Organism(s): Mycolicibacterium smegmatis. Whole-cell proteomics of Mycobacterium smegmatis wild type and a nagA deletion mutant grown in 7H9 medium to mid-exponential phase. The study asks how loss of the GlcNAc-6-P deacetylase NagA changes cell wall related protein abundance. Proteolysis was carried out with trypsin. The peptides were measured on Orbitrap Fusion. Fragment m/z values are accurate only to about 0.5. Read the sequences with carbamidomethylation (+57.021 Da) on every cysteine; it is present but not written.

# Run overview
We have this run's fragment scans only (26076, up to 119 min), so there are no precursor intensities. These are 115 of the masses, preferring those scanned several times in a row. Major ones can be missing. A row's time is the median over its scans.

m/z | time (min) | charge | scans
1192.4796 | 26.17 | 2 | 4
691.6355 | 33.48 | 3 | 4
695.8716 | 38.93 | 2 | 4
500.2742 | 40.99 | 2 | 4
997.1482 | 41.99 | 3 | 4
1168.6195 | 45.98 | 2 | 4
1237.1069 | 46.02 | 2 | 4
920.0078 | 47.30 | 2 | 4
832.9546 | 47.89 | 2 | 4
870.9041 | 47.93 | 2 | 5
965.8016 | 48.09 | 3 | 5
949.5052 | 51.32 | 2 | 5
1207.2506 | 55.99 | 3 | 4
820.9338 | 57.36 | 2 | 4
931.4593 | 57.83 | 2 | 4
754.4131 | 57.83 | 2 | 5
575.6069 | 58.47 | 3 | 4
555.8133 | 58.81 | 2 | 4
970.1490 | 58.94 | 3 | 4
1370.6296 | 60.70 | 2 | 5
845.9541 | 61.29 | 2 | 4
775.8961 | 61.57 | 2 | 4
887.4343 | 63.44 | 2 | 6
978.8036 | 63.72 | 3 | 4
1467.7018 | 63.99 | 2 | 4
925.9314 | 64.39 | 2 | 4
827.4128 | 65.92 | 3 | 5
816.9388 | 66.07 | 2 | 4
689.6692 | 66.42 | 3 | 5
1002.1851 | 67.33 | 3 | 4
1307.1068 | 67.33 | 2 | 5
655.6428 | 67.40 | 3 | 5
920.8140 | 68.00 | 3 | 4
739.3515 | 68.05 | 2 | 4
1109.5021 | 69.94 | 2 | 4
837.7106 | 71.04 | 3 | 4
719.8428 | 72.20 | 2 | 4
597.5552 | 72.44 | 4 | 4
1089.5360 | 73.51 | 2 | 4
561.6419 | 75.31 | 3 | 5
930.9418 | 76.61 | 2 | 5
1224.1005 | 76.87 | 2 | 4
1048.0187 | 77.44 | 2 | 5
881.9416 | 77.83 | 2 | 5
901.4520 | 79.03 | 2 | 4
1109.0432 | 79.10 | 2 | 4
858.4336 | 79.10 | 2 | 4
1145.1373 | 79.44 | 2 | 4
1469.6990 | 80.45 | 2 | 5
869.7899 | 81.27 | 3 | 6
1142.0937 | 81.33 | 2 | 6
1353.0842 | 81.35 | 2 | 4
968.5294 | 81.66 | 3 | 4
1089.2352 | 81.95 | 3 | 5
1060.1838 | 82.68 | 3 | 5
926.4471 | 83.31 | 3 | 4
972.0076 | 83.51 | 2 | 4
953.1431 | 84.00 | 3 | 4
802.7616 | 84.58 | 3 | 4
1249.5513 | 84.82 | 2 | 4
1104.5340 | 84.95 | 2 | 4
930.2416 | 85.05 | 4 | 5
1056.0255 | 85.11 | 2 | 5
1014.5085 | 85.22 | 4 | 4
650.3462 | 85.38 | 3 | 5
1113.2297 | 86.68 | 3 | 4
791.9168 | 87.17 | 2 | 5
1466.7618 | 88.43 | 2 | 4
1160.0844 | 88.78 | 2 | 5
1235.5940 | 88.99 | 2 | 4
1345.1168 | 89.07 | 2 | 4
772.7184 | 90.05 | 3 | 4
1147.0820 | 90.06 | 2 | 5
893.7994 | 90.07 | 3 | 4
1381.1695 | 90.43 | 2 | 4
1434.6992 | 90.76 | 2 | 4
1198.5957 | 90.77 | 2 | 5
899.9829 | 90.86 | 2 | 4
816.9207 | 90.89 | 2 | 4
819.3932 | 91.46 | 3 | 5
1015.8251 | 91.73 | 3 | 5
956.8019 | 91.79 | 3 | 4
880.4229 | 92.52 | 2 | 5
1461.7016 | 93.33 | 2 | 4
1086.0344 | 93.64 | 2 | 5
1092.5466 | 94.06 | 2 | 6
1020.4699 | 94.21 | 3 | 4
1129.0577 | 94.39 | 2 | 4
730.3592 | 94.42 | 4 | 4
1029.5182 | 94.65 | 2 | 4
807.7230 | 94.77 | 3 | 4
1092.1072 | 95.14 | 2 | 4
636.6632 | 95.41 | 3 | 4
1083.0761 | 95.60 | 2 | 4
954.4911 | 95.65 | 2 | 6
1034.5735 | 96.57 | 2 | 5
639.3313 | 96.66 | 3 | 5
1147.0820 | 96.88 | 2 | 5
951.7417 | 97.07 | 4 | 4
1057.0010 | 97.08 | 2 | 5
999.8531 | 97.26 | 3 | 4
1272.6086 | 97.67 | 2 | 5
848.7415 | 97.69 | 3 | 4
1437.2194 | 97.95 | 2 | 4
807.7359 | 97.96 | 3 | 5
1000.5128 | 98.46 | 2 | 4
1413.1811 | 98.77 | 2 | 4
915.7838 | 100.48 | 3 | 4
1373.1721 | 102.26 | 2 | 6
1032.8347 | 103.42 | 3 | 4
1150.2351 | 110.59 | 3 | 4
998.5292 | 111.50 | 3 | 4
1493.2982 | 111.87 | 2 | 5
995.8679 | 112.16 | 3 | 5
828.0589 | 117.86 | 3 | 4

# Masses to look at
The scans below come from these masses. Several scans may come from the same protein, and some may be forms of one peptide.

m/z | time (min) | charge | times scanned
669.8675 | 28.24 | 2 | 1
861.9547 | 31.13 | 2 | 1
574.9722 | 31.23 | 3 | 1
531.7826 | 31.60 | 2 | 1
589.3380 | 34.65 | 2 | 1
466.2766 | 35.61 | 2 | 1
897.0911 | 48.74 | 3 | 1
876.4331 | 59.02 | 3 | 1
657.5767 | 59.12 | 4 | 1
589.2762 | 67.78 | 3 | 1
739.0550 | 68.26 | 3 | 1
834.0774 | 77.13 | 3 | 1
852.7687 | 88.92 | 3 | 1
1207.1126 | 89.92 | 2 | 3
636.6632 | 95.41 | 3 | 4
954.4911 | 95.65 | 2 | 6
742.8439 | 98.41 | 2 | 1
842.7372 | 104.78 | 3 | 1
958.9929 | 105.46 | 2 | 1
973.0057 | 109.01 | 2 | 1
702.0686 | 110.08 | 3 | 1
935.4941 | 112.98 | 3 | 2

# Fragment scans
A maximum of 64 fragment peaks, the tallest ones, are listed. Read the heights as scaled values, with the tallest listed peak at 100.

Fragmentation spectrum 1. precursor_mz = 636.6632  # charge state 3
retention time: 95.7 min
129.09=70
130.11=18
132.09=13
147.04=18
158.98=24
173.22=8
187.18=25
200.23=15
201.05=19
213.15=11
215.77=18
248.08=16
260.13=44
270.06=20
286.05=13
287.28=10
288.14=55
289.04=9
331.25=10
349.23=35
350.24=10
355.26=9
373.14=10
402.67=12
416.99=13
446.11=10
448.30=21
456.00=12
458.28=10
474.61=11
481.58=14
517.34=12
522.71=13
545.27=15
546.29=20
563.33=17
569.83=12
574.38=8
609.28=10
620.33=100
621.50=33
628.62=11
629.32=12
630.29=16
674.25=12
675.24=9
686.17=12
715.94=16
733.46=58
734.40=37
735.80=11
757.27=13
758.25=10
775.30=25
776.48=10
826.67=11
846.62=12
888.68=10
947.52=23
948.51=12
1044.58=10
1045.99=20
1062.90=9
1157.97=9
What each peak is: y1 147.04; y2 248.08; y3 349.23; y4 448.30; y5 563.33; y6 620.33; y7 733.46; y8 846.62; y9 947.52; y9++ 474.61; b2 288.14; b7++ 416.99; y1-H2O 129.09; y3-H2O 331.25; y5-H2O 545.27; y5-NH3 546.29; b9-H2O++ 522.71; a2 260.13; imm(W) 158.98; y3 M+1 350.24; y6 M+1 621.50; y9 M+1 948.51
Assignment: TWKPGDFETLLGDVTTK
Conf.: secure, 99%
Also possible: none close

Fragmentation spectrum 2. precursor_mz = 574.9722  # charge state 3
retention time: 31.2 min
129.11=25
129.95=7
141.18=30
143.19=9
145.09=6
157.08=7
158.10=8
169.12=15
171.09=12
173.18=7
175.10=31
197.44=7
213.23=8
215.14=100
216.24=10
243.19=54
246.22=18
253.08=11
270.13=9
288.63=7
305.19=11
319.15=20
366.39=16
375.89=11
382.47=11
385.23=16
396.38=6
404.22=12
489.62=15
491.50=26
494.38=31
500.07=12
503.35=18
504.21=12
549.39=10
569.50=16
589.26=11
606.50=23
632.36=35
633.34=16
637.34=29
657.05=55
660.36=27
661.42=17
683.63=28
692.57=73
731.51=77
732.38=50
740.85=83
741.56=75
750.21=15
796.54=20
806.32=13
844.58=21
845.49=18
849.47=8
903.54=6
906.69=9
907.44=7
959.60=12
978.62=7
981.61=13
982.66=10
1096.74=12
What each peak is: y1 175.10; y3 404.22; y4 503.35; y5 632.36; y6 731.51; y7 844.58; y8 981.61; y8++ 491.50; y9 1096.74; y10++ 606.50; y11++ 657.05; y12++ 692.57; y13++ 740.85; b2 243.19; b12++ 660.36; y1-H2O 157.08; y1-NH3 158.10; y14-H2O++ 796.54; a2 215.14; y6++ or y9+++ 366.39; y13+++ or b5-H2O 494.38; y5 M+1 633.34; y8 M+1 982.66
Assignment: IEPATDDHLVEVTKR
Conf.: secure, 99%
Also possible: none close

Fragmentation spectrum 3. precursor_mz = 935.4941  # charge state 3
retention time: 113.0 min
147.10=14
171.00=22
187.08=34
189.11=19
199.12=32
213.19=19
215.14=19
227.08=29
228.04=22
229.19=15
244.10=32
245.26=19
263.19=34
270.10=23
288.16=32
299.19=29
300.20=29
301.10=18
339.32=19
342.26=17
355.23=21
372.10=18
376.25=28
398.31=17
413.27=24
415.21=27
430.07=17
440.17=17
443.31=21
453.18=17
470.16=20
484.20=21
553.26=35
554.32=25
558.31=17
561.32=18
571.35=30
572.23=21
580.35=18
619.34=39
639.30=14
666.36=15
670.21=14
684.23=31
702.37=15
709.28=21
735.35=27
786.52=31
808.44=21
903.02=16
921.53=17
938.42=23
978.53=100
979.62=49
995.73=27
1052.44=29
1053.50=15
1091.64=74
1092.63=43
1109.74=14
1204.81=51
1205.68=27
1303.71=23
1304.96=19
What each peak is: y1 147.10; y2 244.10; y5 580.35; y6 709.28; y6++ 355.23; y7 808.44; y8 921.53; y9 978.53; y10 1091.64; y11 1204.81; y12 1303.71; y18++ 938.42; y19++ 995.73; y20++ 1052.44; b2 189.11; b7 702.37; b2-H2O 171.00; b6-H2O 571.35; a6 561.32; y2-NH3 or y4++ 227.08; y9 M+1 979.62; y10 M+1 1092.63; y11 M+1 1205.68
Assignment: STGETLLIDAANDAEVIIGLVEQHAPK
Conf.: secure, 99%
Also possible: none close

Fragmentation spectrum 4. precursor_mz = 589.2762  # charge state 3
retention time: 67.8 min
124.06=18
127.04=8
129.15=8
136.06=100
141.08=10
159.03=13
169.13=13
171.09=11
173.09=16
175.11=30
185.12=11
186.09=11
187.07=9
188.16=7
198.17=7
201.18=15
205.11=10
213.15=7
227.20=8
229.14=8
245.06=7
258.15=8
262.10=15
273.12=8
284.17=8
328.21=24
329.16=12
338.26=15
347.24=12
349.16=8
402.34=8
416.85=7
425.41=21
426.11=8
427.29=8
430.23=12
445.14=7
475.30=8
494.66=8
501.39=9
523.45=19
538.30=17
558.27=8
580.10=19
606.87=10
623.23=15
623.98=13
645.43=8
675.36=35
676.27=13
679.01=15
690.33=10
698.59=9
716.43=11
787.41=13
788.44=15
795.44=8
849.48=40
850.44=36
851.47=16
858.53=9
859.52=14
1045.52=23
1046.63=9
What each peak is: y1 175.11; y4 538.30; y5 675.36; y5++ 338.26; y6 788.44; y7 859.52; y7++ 430.23; y8++ 494.66; y9 1045.52; y9++ 523.45; y10++ 580.10; y11++ 623.23; b2 173.09; y2-NH3 273.12; b9-H2O++ 445.14; b15-H2O++ 787.41; imm(Y) 136.06; y5 M+1 676.27; y9 M+1 1046.63
Assignment: GDYGQSLGEALHFTDR
Conf.: secure, 99%
Also possible: none close

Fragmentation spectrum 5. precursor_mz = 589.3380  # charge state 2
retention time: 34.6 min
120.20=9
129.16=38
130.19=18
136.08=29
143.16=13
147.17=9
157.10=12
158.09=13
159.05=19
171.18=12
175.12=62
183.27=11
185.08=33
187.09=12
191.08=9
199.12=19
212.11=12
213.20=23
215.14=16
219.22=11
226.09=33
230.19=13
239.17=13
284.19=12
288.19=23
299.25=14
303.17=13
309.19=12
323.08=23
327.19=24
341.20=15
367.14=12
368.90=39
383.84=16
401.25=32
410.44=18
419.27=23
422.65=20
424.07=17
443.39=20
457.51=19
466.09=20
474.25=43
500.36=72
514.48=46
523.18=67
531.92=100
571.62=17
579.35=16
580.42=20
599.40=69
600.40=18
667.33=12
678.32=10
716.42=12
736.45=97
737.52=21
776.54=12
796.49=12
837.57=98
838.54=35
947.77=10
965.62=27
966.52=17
What each peak is: y1 175.12; y2 288.19; y3 401.25; y4 500.36; y5 599.40; y6 736.45; y6++ 368.90; y7 837.57; y7++ 419.27; y8 965.62; y9++ 531.92; b2 213.20; b3 341.20; b5 579.35; b6 678.32; y1-H2O 157.10; y1-NH3 158.09; b3-H2O 323.08; a2 185.08; p-H2O++ 580.42; y5 M+1 600.40; y6 M+1 737.52; y7 M+1 838.54; y8 M+1 966.52
Assignment: DPQTHVVILR
Conf.: secure, 99%
Also possible: none close

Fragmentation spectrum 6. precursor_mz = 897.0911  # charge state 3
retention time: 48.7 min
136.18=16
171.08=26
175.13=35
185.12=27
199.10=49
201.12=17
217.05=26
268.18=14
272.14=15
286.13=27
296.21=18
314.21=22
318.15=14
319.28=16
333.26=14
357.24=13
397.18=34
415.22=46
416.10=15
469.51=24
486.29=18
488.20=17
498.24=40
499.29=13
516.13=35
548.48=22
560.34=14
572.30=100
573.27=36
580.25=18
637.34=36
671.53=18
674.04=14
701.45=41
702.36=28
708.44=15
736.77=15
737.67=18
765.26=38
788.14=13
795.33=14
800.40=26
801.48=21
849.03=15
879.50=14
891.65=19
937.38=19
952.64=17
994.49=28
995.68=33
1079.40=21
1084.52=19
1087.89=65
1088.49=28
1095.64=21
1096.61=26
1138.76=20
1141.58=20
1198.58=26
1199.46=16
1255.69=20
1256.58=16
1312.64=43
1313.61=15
What each peak is: y1 175.13; y6 572.30; y7 701.45; y8 800.40; y9 937.38; y9++ 469.51; y10 994.49; y11 1095.64; y11++ 548.48; y15++ 795.33; y19++ 995.68; y21++ 1087.89; b2 199.10; b3 286.13; b4 415.22; b5 516.13; b3-H2O 268.18; b4-H2O 397.18; a2 171.08; a5 488.20; b5-H2O or y10++ 498.24; imm(Y) 136.18; b4 M+1 416.10; y6 M+1 573.27
Assignment: TPSETPSSITVDDTYTGHVEPGTAAR
Conf.: secure, 99%
Also possible: none close

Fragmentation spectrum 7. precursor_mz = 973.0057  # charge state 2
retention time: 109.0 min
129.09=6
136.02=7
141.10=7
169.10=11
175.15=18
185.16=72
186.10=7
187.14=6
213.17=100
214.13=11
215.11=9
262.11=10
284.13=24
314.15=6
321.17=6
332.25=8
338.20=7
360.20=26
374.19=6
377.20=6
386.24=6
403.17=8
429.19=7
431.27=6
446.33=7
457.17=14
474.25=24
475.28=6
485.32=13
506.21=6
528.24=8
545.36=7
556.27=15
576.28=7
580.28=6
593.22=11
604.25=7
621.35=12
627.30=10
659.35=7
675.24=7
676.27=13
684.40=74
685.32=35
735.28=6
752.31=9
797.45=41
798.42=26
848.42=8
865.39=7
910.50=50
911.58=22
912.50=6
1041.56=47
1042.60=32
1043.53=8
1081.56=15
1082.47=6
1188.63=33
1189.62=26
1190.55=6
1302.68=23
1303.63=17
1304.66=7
What each peak is: y1 175.15; y2 338.20; y3 485.32; y4 556.27; y5 627.30; y6 684.40; y7 797.45; y8 910.50; y9 1041.56; y10 1188.63; y11 1302.68; b2 213.17; b3 284.13; y2-NH3 321.17; a2 185.16; imm(Y) 136.02; y6 M+1 685.32; y7 M+1 798.42; y8 M+1 911.58; y9 M+1 1042.60; y10 M+1 1189.62; y11 M+1 1303.63
Assignment: VIAPDFNFMLIGAAFYR
Conf.: secure, 99%
Also possible: none close

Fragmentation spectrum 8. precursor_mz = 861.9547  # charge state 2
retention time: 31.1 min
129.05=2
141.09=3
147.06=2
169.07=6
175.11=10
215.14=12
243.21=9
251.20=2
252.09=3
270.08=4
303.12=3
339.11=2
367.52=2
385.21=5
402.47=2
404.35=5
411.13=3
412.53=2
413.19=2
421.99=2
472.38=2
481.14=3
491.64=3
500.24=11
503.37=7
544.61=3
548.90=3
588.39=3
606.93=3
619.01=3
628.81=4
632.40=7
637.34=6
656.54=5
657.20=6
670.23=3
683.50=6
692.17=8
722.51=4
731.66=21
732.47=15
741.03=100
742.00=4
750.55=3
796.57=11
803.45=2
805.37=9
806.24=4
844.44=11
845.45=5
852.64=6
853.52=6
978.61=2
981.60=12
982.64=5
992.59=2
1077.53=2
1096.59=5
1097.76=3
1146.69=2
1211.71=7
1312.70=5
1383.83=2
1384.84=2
Same neutral mass as scan 2, in a different charge state and at about the same time. Recurring here: scan 2's y1, y3, y4, y5, y7, y8, y9 and y13++.
What each peak is: y1 175.11; y2 303.12; y3 404.35; y4 503.37; y5 632.40; y7 844.44; y8 981.60; y9 1096.59; y9++ 548.90; y10 1211.71; y11 1312.70; y12 1383.83; y13++ 741.03; y14++ 805.37; b2 243.21; b4 411.13; b9 992.59; y14-H2O++ 796.57; a2 215.14; y7 M+1 845.45; y8 M+1 982.64; y9 M+1 1097.76; y12 M+1 1384.84
Assignment: IEPATDDHLVEVTKR
Conf.: secure, 99%
Also possible: none close

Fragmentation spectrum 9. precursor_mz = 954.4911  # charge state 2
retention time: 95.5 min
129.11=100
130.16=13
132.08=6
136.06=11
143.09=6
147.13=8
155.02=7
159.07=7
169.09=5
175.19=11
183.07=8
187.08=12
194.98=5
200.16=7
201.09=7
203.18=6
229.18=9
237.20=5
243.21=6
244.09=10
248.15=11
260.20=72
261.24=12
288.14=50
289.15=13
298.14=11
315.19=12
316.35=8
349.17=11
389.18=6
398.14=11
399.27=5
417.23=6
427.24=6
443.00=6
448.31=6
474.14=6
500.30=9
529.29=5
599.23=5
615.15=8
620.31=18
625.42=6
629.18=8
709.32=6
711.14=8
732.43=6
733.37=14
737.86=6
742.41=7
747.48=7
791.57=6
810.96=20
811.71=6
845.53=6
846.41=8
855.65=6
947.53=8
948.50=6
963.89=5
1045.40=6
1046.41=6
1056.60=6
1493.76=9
The same neutral mass as scan 1, at another charge and at about the same time. Shared peaks include that scan's y1, y2, y3, y4, y6, y7, y8 and y9.
What each peak is: y1 147.13; y2 248.15; y3 349.17; y4 448.31; y6 620.31; y7 733.37; y8 846.41; y9 947.53; y15++ 810.96; b2 288.14; y1-H2O 129.11; y14-H2O++ 737.86; b3-H2O 398.14; b9-NH3 1045.40; a2 260.20; imm(W) 159.07; y9 M+1 948.50
Assignment: TWKPGDFETLLGDVTTK
Conf.: secure, 98%
Also possible: none close

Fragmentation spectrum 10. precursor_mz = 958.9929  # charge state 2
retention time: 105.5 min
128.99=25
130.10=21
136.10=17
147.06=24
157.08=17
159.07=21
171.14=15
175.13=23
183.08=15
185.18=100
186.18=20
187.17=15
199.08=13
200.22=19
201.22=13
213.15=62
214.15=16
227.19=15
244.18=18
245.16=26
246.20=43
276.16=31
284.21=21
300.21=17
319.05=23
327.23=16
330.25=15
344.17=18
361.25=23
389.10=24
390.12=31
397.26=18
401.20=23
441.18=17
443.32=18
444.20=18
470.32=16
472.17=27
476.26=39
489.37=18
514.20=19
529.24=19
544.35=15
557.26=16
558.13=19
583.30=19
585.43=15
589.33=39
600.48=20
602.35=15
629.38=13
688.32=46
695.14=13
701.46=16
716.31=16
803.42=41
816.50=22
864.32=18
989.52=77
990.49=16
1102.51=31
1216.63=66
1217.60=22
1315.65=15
What each peak is: y1 147.06; y2 246.20; y3 361.25; y4 476.26; y5 589.33; y6 688.32; y7 803.42; y8 989.52; y9 1102.51; y10 1216.63; y11 1315.65; b2 213.15; b3 284.21; b6 602.35; b7 701.46; y3-NH3 344.17; b5-H2O 470.32; a2 185.18; imm(W) 159.07; y8 M+1 990.49; y10 M+1 1217.60
Assignment: VLAGM[Oxidation]NVNIWDVLDDVK
Conf.: secure, 99%
Also possible: none close

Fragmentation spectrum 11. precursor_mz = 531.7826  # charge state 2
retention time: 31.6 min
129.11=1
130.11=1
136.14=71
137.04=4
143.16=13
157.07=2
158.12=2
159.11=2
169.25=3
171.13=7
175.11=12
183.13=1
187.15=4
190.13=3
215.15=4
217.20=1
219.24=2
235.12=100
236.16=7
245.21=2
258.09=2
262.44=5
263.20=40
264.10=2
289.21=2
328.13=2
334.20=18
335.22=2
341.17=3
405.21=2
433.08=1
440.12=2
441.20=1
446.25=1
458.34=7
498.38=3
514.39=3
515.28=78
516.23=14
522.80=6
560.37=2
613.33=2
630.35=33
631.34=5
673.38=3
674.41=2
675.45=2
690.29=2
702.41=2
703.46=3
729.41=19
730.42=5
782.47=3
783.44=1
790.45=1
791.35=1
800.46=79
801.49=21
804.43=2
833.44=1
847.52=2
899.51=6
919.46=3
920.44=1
What each peak is: y1 175.11; y4 458.34; y5 515.28; y5++ 258.09; y6 630.35; y7 729.41; y8 800.46; y9 899.51; b2 263.20; b3 334.20; b8 801.49; y1-NH3 158.12; y5-NH3 498.38; y6-NH3 613.33; y8-H2O 782.47; a2 235.12; p-H2O++ 522.80; y5 M+1 516.23; y6 M+1 631.34; y7 M+1 730.42
Assignment: YVAVDGPVSR
Conf.: secure, 99%
Also possible: none close

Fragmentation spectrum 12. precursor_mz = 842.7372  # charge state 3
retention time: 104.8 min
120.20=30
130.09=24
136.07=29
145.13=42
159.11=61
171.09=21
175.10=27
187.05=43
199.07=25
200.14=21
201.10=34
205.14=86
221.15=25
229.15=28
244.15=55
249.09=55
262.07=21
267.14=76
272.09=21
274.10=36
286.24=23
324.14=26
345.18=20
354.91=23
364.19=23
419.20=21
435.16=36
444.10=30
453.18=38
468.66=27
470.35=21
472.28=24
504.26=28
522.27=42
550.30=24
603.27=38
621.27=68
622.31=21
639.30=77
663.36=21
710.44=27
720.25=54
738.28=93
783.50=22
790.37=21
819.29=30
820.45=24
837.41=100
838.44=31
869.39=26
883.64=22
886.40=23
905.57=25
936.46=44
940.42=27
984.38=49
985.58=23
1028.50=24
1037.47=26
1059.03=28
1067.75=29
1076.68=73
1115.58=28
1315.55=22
What each peak is: y2 205.14; y3 262.07; y19++ 1037.47; b2 267.14; b3 324.14; b4 453.18; b6 639.30; b7 738.28; b8 837.41; b8++ 419.20; b9 984.38; b10 1115.58; b14++ 790.37; b15++ 883.64; b16++ 940.42; b19++ 1076.68; y3-H2O 244.15; y5-H2O 472.28; y19-H2O++ 1028.50; b2-H2O 249.09; b4-H2O 435.16; b6-H2O 621.27; imm(F) 120.20; imm(W) 159.11; b6-H2O M+1 622.31; b8 M+1 838.44; b9 M+1 985.58
Assignment: EHGESVVVFMTPEHWLSADLGSV
Conf.: secure, 99%
Also possible: none close

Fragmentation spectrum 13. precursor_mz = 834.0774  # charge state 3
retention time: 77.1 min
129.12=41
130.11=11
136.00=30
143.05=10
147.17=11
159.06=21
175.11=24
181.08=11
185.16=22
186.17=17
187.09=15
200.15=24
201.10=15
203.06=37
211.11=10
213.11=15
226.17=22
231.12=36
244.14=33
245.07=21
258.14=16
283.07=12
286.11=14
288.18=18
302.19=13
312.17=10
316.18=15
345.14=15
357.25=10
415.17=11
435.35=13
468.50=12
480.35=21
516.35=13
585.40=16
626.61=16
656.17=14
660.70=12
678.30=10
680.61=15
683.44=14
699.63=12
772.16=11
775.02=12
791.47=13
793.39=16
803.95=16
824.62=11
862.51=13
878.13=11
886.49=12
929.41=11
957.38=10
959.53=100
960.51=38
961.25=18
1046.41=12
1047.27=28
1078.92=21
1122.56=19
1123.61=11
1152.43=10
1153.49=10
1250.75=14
What each peak is: y1 175.11; y2 288.18; y3 435.35; y6 791.47; y7 862.51; y8 959.53; y8++ 480.35; y9 1122.56; y10 1250.75; y11++ 683.44; b2 231.12; b3 345.14; b2-H2O 213.11; a2 203.06; imm(Y) 136.00; y8 M+1 960.51; y9 M+1 1123.61
Assignment: TENPM[Oxidation]AAQYLDKYPANIEFIR
Conf.: secure, 99%
Also possible: none close

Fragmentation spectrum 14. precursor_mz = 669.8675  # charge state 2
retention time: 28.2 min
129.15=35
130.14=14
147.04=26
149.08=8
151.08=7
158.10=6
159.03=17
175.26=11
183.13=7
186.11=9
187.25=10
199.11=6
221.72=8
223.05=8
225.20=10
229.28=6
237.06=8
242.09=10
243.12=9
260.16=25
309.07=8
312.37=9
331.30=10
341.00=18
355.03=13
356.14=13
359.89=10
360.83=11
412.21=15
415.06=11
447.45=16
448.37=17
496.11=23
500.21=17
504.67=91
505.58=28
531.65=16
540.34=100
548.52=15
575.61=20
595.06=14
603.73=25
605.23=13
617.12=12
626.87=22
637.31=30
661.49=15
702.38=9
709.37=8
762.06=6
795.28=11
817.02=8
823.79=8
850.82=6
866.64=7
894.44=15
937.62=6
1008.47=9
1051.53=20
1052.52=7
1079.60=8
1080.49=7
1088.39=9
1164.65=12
What each peak is: y1 147.04; y2 260.16; y3 331.30; y6 702.38; b4 500.21; b5 637.31; b7 894.44; b8 1008.47; b8++ 504.67; b9 1079.60; b9++ 540.34; y1-H2O 129.15; a2 or y2-H2O 242.09; y9-H2O or a9 1051.53; imm(W) 159.03
Assignment: IRTEHWANALK
Conf.: secure, 99%
Also possible: none close

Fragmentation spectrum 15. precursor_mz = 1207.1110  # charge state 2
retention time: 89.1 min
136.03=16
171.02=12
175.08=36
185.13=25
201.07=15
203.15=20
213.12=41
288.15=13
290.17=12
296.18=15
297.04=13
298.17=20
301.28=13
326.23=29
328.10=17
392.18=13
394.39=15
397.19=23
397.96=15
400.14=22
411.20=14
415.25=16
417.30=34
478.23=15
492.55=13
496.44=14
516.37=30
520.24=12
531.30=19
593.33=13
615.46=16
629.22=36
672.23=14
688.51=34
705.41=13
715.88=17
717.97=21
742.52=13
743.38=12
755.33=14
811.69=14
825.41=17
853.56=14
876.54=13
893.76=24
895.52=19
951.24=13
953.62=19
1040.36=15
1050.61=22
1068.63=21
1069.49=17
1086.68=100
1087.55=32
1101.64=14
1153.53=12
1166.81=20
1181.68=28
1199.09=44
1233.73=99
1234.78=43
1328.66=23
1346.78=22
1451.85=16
What each peak is: y1 175.08; y4 478.23; y6 688.51; y7 825.41; y8 953.62; y11 1166.81; y14 1451.85; y16++ 811.69; b5 516.37; b6 629.22; b2-H2O 171.02; p-NH3++ 1199.09; imm(Y) 136.03
Assignment: TSDPDIYAVGDIAAAQHPLFGVR
Conf.: probable, 90%
Also possible: none close

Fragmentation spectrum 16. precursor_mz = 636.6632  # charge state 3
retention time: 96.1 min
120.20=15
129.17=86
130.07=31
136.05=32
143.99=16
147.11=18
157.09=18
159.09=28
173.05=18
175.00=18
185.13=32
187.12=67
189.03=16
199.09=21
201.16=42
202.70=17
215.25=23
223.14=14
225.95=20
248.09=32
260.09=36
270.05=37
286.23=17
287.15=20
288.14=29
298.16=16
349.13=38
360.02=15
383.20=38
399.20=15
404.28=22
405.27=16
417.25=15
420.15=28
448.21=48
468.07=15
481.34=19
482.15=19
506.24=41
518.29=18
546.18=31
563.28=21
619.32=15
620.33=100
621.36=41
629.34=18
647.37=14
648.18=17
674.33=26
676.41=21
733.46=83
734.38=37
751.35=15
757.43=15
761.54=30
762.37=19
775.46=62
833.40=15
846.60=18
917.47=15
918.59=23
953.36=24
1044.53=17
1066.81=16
The same precursor as scan 1 and at about the same time. Shared peaks include scan 1's y1, y2, y3, y4, y5, y6, y7 and y8.
What each peak is: y1 147.11; y2 248.09; y3 349.13; y4 448.21; y5 563.28; y6 620.33; y7 733.46; y8 846.60; b2 288.14; b8++ 481.34; y1-H2O 129.17; b2-H2O 270.05; b3-NH3 399.20; a2 260.09; imm(F) 120.20; imm(W) 159.09; y6 M+1 621.36; y7 M+1 734.38
Assignment: TWKPGDFETLLGDVTTK
Conf.: secure, 99%
Also possible: none close

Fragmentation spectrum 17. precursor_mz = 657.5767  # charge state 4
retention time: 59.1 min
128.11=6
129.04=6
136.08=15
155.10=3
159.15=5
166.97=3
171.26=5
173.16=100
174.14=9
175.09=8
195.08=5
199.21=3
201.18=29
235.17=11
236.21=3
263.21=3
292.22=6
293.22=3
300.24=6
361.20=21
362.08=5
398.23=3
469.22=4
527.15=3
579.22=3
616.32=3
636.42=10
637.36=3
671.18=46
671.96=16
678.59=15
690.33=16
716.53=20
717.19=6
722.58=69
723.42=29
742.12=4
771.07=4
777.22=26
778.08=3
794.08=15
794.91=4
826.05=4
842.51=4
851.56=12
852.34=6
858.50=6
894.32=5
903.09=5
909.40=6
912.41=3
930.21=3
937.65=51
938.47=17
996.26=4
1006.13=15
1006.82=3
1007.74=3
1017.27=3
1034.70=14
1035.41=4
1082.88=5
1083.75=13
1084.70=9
What each peak is: y2 361.20; y7 858.50; y11++ 636.42; y14++ 794.08; y15++ 851.56; y17++ 937.65; y18++ 1006.13; y18+++ 671.18; y19++ 1034.70; y19+++ 690.33; y20+++ 722.58; b2 201.18; b3 300.24; b13++ 678.59; a2 173.16; imm(Y) 136.08; imm(W) 159.15; y2 M+1 362.08
Assignment: TVVYPGHGDDTTLGAERPSLAEWR
Conf.: secure, 99%
Also possible: none close

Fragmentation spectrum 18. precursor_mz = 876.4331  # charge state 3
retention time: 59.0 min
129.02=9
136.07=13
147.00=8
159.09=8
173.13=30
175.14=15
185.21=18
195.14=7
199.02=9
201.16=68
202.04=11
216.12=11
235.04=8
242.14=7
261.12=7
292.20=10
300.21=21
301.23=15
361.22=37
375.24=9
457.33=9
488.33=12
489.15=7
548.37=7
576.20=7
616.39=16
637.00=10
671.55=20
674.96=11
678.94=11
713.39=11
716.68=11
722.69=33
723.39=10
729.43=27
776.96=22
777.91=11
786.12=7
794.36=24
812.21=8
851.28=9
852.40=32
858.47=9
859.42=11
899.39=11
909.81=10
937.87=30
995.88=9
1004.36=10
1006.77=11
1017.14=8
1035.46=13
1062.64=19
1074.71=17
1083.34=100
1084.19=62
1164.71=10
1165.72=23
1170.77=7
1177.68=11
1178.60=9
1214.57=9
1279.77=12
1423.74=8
Same neutral mass as scan 17, at another charge and at about the same time. Shared peaks include that scan's b2, b3, b13++, y2, y7, y15++, y17++ and y20+++.
What each peak is: y1 175.14; y2 361.22; y7 858.47; y10 1214.57; y15++ 851.28; y17++ 937.87; y20++ 1083.34; y20+++ 722.69; y21++ 1164.71; y21+++ 776.96; b2 201.16; b3 300.21; b13++ 678.94; a2 173.13; y14++ or b8-NH3 794.36; imm(Y) 136.07; imm(W) 159.09
Assignment: TVVYPGHGDDTTLGAERPSLAEWR
Conf.: probable, 90%
Also possible: none close

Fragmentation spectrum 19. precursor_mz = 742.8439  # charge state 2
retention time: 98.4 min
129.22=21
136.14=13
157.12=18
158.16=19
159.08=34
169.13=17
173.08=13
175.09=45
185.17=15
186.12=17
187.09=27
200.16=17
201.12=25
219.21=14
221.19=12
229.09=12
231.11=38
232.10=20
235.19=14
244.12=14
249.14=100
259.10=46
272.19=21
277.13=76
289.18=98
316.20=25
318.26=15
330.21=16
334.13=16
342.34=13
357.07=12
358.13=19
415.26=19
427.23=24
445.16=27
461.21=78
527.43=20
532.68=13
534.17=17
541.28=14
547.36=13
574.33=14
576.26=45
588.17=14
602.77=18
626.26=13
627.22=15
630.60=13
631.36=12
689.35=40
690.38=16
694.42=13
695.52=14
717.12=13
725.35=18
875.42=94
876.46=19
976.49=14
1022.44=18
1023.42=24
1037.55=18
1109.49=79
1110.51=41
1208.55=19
What each peak is: y1 175.09; y2 289.18; y4 461.21; y5 576.26; y6 689.35; y7 875.42; y8 1022.44; y9 1109.49; y10 1208.55; b2 277.13; y1-H2O 157.12; y2-NH3 272.19; b2-H2O 259.10; b3-H2O 358.13; b4-H2O 445.16; a2 249.14; imm(W) 159.08; y6 M+1 690.38; y7 M+1 876.46; y9 M+1 1110.51
Assignment: EFVSFWLDGDNR
Conf.: secure, 99%
Also possible: none close

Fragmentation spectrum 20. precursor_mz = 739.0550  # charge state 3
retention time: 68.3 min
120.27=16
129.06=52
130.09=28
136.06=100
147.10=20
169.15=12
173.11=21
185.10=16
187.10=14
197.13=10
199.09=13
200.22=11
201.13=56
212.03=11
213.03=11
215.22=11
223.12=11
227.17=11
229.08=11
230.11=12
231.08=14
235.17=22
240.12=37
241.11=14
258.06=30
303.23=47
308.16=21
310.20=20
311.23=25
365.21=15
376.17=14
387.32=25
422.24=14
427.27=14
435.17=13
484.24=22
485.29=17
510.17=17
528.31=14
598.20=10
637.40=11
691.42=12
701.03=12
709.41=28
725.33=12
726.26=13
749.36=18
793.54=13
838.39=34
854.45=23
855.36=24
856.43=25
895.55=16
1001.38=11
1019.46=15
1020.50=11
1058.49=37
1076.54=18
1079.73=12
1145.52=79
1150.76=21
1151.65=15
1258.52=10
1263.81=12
What each peak is: y2 303.23; y6 709.41; y8 895.55; y10 1079.73; y11 1150.76; y12 1263.81; y12+++ 422.24; y13++ 701.03; y14++ 749.36; b2 258.06; y5-H2O 528.31; y6-H2O 691.42; b2-H2O 240.12; a2 230.11; imm(F) 120.27; imm(Y) 136.06; y11 M+1 1151.65
Assignment: EQFLAEPHIAALSVYAGDKR
Conf.: probable, 90%
Also possible: none close

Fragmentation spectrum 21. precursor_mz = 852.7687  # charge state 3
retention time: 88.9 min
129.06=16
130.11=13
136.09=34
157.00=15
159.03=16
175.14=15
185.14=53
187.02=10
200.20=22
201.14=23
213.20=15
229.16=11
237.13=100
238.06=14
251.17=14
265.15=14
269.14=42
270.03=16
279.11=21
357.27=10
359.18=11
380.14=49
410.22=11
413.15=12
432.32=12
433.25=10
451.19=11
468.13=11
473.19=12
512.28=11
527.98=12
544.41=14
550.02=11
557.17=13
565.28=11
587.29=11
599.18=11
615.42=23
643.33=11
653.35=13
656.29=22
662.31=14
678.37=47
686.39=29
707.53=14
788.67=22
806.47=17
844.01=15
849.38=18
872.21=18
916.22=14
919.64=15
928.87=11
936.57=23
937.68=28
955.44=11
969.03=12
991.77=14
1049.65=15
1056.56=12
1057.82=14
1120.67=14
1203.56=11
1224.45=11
What each peak is: y2 269.14; y7 678.37; y8 806.47; y9 919.64; y10 1056.56; y17++ 937.68; b2 265.15; b3 380.14; b4 451.19; y2-H2O 251.17; a2 237.13; imm(Y) 136.09
Assignment: TYDATMSLENLNFHLKPGAALHI
Conf.: probable, 90%
Also possible: none close

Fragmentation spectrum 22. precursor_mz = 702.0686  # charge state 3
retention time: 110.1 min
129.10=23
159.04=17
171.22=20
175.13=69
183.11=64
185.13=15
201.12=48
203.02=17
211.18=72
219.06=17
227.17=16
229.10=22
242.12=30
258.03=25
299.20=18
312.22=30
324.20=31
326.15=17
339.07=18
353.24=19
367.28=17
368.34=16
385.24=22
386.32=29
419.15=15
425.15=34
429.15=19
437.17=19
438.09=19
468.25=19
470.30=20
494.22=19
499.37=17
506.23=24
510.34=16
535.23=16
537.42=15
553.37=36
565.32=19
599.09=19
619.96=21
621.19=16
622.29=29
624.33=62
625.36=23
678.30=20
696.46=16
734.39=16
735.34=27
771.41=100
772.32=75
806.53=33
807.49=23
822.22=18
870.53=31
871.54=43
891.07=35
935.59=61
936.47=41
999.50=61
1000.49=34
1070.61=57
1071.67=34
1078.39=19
What each peak is: y1 175.13; y2 312.22; y3 425.15; y4 553.37; y5 624.33; y6 771.41; y6++ 386.32; y7 870.53; y8 999.50; y9 1070.61; y17++ 891.07; b2 211.18; b3 324.20; b5 494.22; b6 565.32; b8 735.34; b9 806.53; b10 935.59; b10++ 468.25; a2 183.11; a6 537.42; y5 M+1 625.36; b10 M+1 936.47; y8 M+1 1000.49; y9 M+1 1071.67
Assignment: LPLLGALGAEVAEVFAQLHR
Conf.: secure, 98%
Also possible: none close

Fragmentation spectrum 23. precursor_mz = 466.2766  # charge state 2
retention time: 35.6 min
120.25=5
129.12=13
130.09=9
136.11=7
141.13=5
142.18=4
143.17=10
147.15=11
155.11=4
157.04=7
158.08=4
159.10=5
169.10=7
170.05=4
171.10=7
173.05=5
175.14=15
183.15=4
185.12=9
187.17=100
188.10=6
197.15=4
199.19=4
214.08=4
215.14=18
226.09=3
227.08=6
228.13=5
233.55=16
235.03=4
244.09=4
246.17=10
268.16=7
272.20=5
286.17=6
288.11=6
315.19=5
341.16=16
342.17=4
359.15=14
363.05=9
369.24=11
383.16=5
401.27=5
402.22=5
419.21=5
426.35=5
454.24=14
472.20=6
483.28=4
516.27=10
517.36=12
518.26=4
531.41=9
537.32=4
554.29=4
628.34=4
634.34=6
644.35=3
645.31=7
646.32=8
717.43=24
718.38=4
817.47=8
What each peak is: y1 147.15; y2 246.17; y5 531.41; y6 646.32; y7 717.43; b2 215.14; b3 286.17; b4 401.27; b5 472.20; y1-H2O 129.12; y3-H2O 341.16; y6-H2O 628.34; b2-H2O 197.15; b3-H2O 268.16; b4-H2O 383.16; b5-H2O 454.24; a2 187.17; y3 or y7++ 359.15; y7 M+1 718.38
Assignment: TLADATIVK
Conf.: secure, 99%
Also possible: none close

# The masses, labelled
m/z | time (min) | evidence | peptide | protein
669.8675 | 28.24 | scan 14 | IRTEHWANALK | Ferredoxin reductase (I7FET0)
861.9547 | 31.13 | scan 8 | IEPATDDHLVEVTKR | Pyridoxamine 5'-phosphate oxidase-related, FMN-binding protein (I7FL29)
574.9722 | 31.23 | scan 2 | IEPATDDHLVEVTKR | Pyridoxamine 5'-phosphate oxidase-related, FMN-binding protein (I7FL29)
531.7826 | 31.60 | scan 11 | YVAVDGPVSR | Pyridoxamine 5'-phosphate oxidase-related, FMN-binding protein (I7FL29)
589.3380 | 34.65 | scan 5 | DPQTHVVILR | echA20
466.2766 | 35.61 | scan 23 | TLADATIVK | Beta-lactamase-like protein (I7FFF0)
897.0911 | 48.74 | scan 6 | TPSETPSSITVDDTYTGHVEPGTAAR | Beta-lactamase-like protein (I7FFF0)
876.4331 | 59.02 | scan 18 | TVVYPGHGDDTTLGAERPSLAEWR | Beta-lactamase-like protein (I7FFF0)
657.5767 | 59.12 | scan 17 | TVVYPGHGDDTTLGAERPSLAEWR | Beta-lactamase-like protein (I7FFF0)
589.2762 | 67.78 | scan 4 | GDYGQSLGEALHFTDR | SnoaL-like domain-containing protein (A0QQ58)
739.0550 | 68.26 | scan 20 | EQFLAEPHIAALSVYAGDKR | Pyridoxamine 5'-phosphate oxidase-related, FMN-binding protein (I7FL29)
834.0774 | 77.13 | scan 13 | TENPM[Oxidation]AAQYLDKYPANIEFIR | Rv1174c (Q2YHI6)
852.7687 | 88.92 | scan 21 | TYDATMSLENLNFHLKPGAALHI | SnoaL-like domain-containing protein (A0QQ58)
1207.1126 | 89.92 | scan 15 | TSDPDIYAVGDIAAAQHPLFGVR | Ferredoxin reductase (I7FET0)
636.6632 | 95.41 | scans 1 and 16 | TWKPGDFETLLGDVTTK | Beta-lactamase-like protein (I7FFF0)
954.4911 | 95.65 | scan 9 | TWKPGDFETLLGDVTTK | Beta-lactamase-like protein (I7FFF0)
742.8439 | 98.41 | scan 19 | EFVSFWLDGDNR | Ferredoxin reductase (I7FET0)
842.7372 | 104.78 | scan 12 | EHGESVVVFMTPEHWLSADLGSV | Pyridoxamine 5'-phosphate oxidase-related, FMN-binding protein (I7FL29)
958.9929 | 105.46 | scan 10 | VLAGM[Oxidation]NVNIWDVLDDVK | Ferredoxin reductase (I7FET0)
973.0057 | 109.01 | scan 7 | VIAPDFNFMLIGAAFYR | SnoaL-like domain-containing protein (A0QQ58)
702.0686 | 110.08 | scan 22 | LPLLGALGAEVAEVFAQLHR | Ferredoxin reductase (I7FET0)
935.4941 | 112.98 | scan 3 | STGETLLIDAANDAEVIIGLVEQHAPK | Beta-lactamase-like protein (I7FFF0)

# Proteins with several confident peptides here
- Scans 1, 3, 6, 9, 16, 17, 18 and 23: 5 peptides of Beta-lactamase-like protein (MSMEI_3721, I7FFF0). These scans cover residues 55-80, 82-90, 107-133, 235-251 and 260-283 of its 287 residues.
- Scans 2, 8, 11, 12 and 20: 4 peptides of Pyridoxamine 5'-phosphate oxidase-related, FMN-binding protein (MSMEI_5565, I7FL29). These scans cover residues 9-28, 78-102 and 119-141 of its 141 residues.
- Scans 4, 7 and 21: 3 peptides of SnoaL-like domain-containing protein (MSMEG_0636, A0QQ58). These scans cover residues 45-60, 103-119 and 139-161 of its 161 residues.
- Scans 10, 14, 15, 19 and 22: 5 peptides of Ferredoxin reductase (MSMEI_3512, I7FET0). These scans cover residues 180-199, 270-303 and 356-384 of its 409 residues.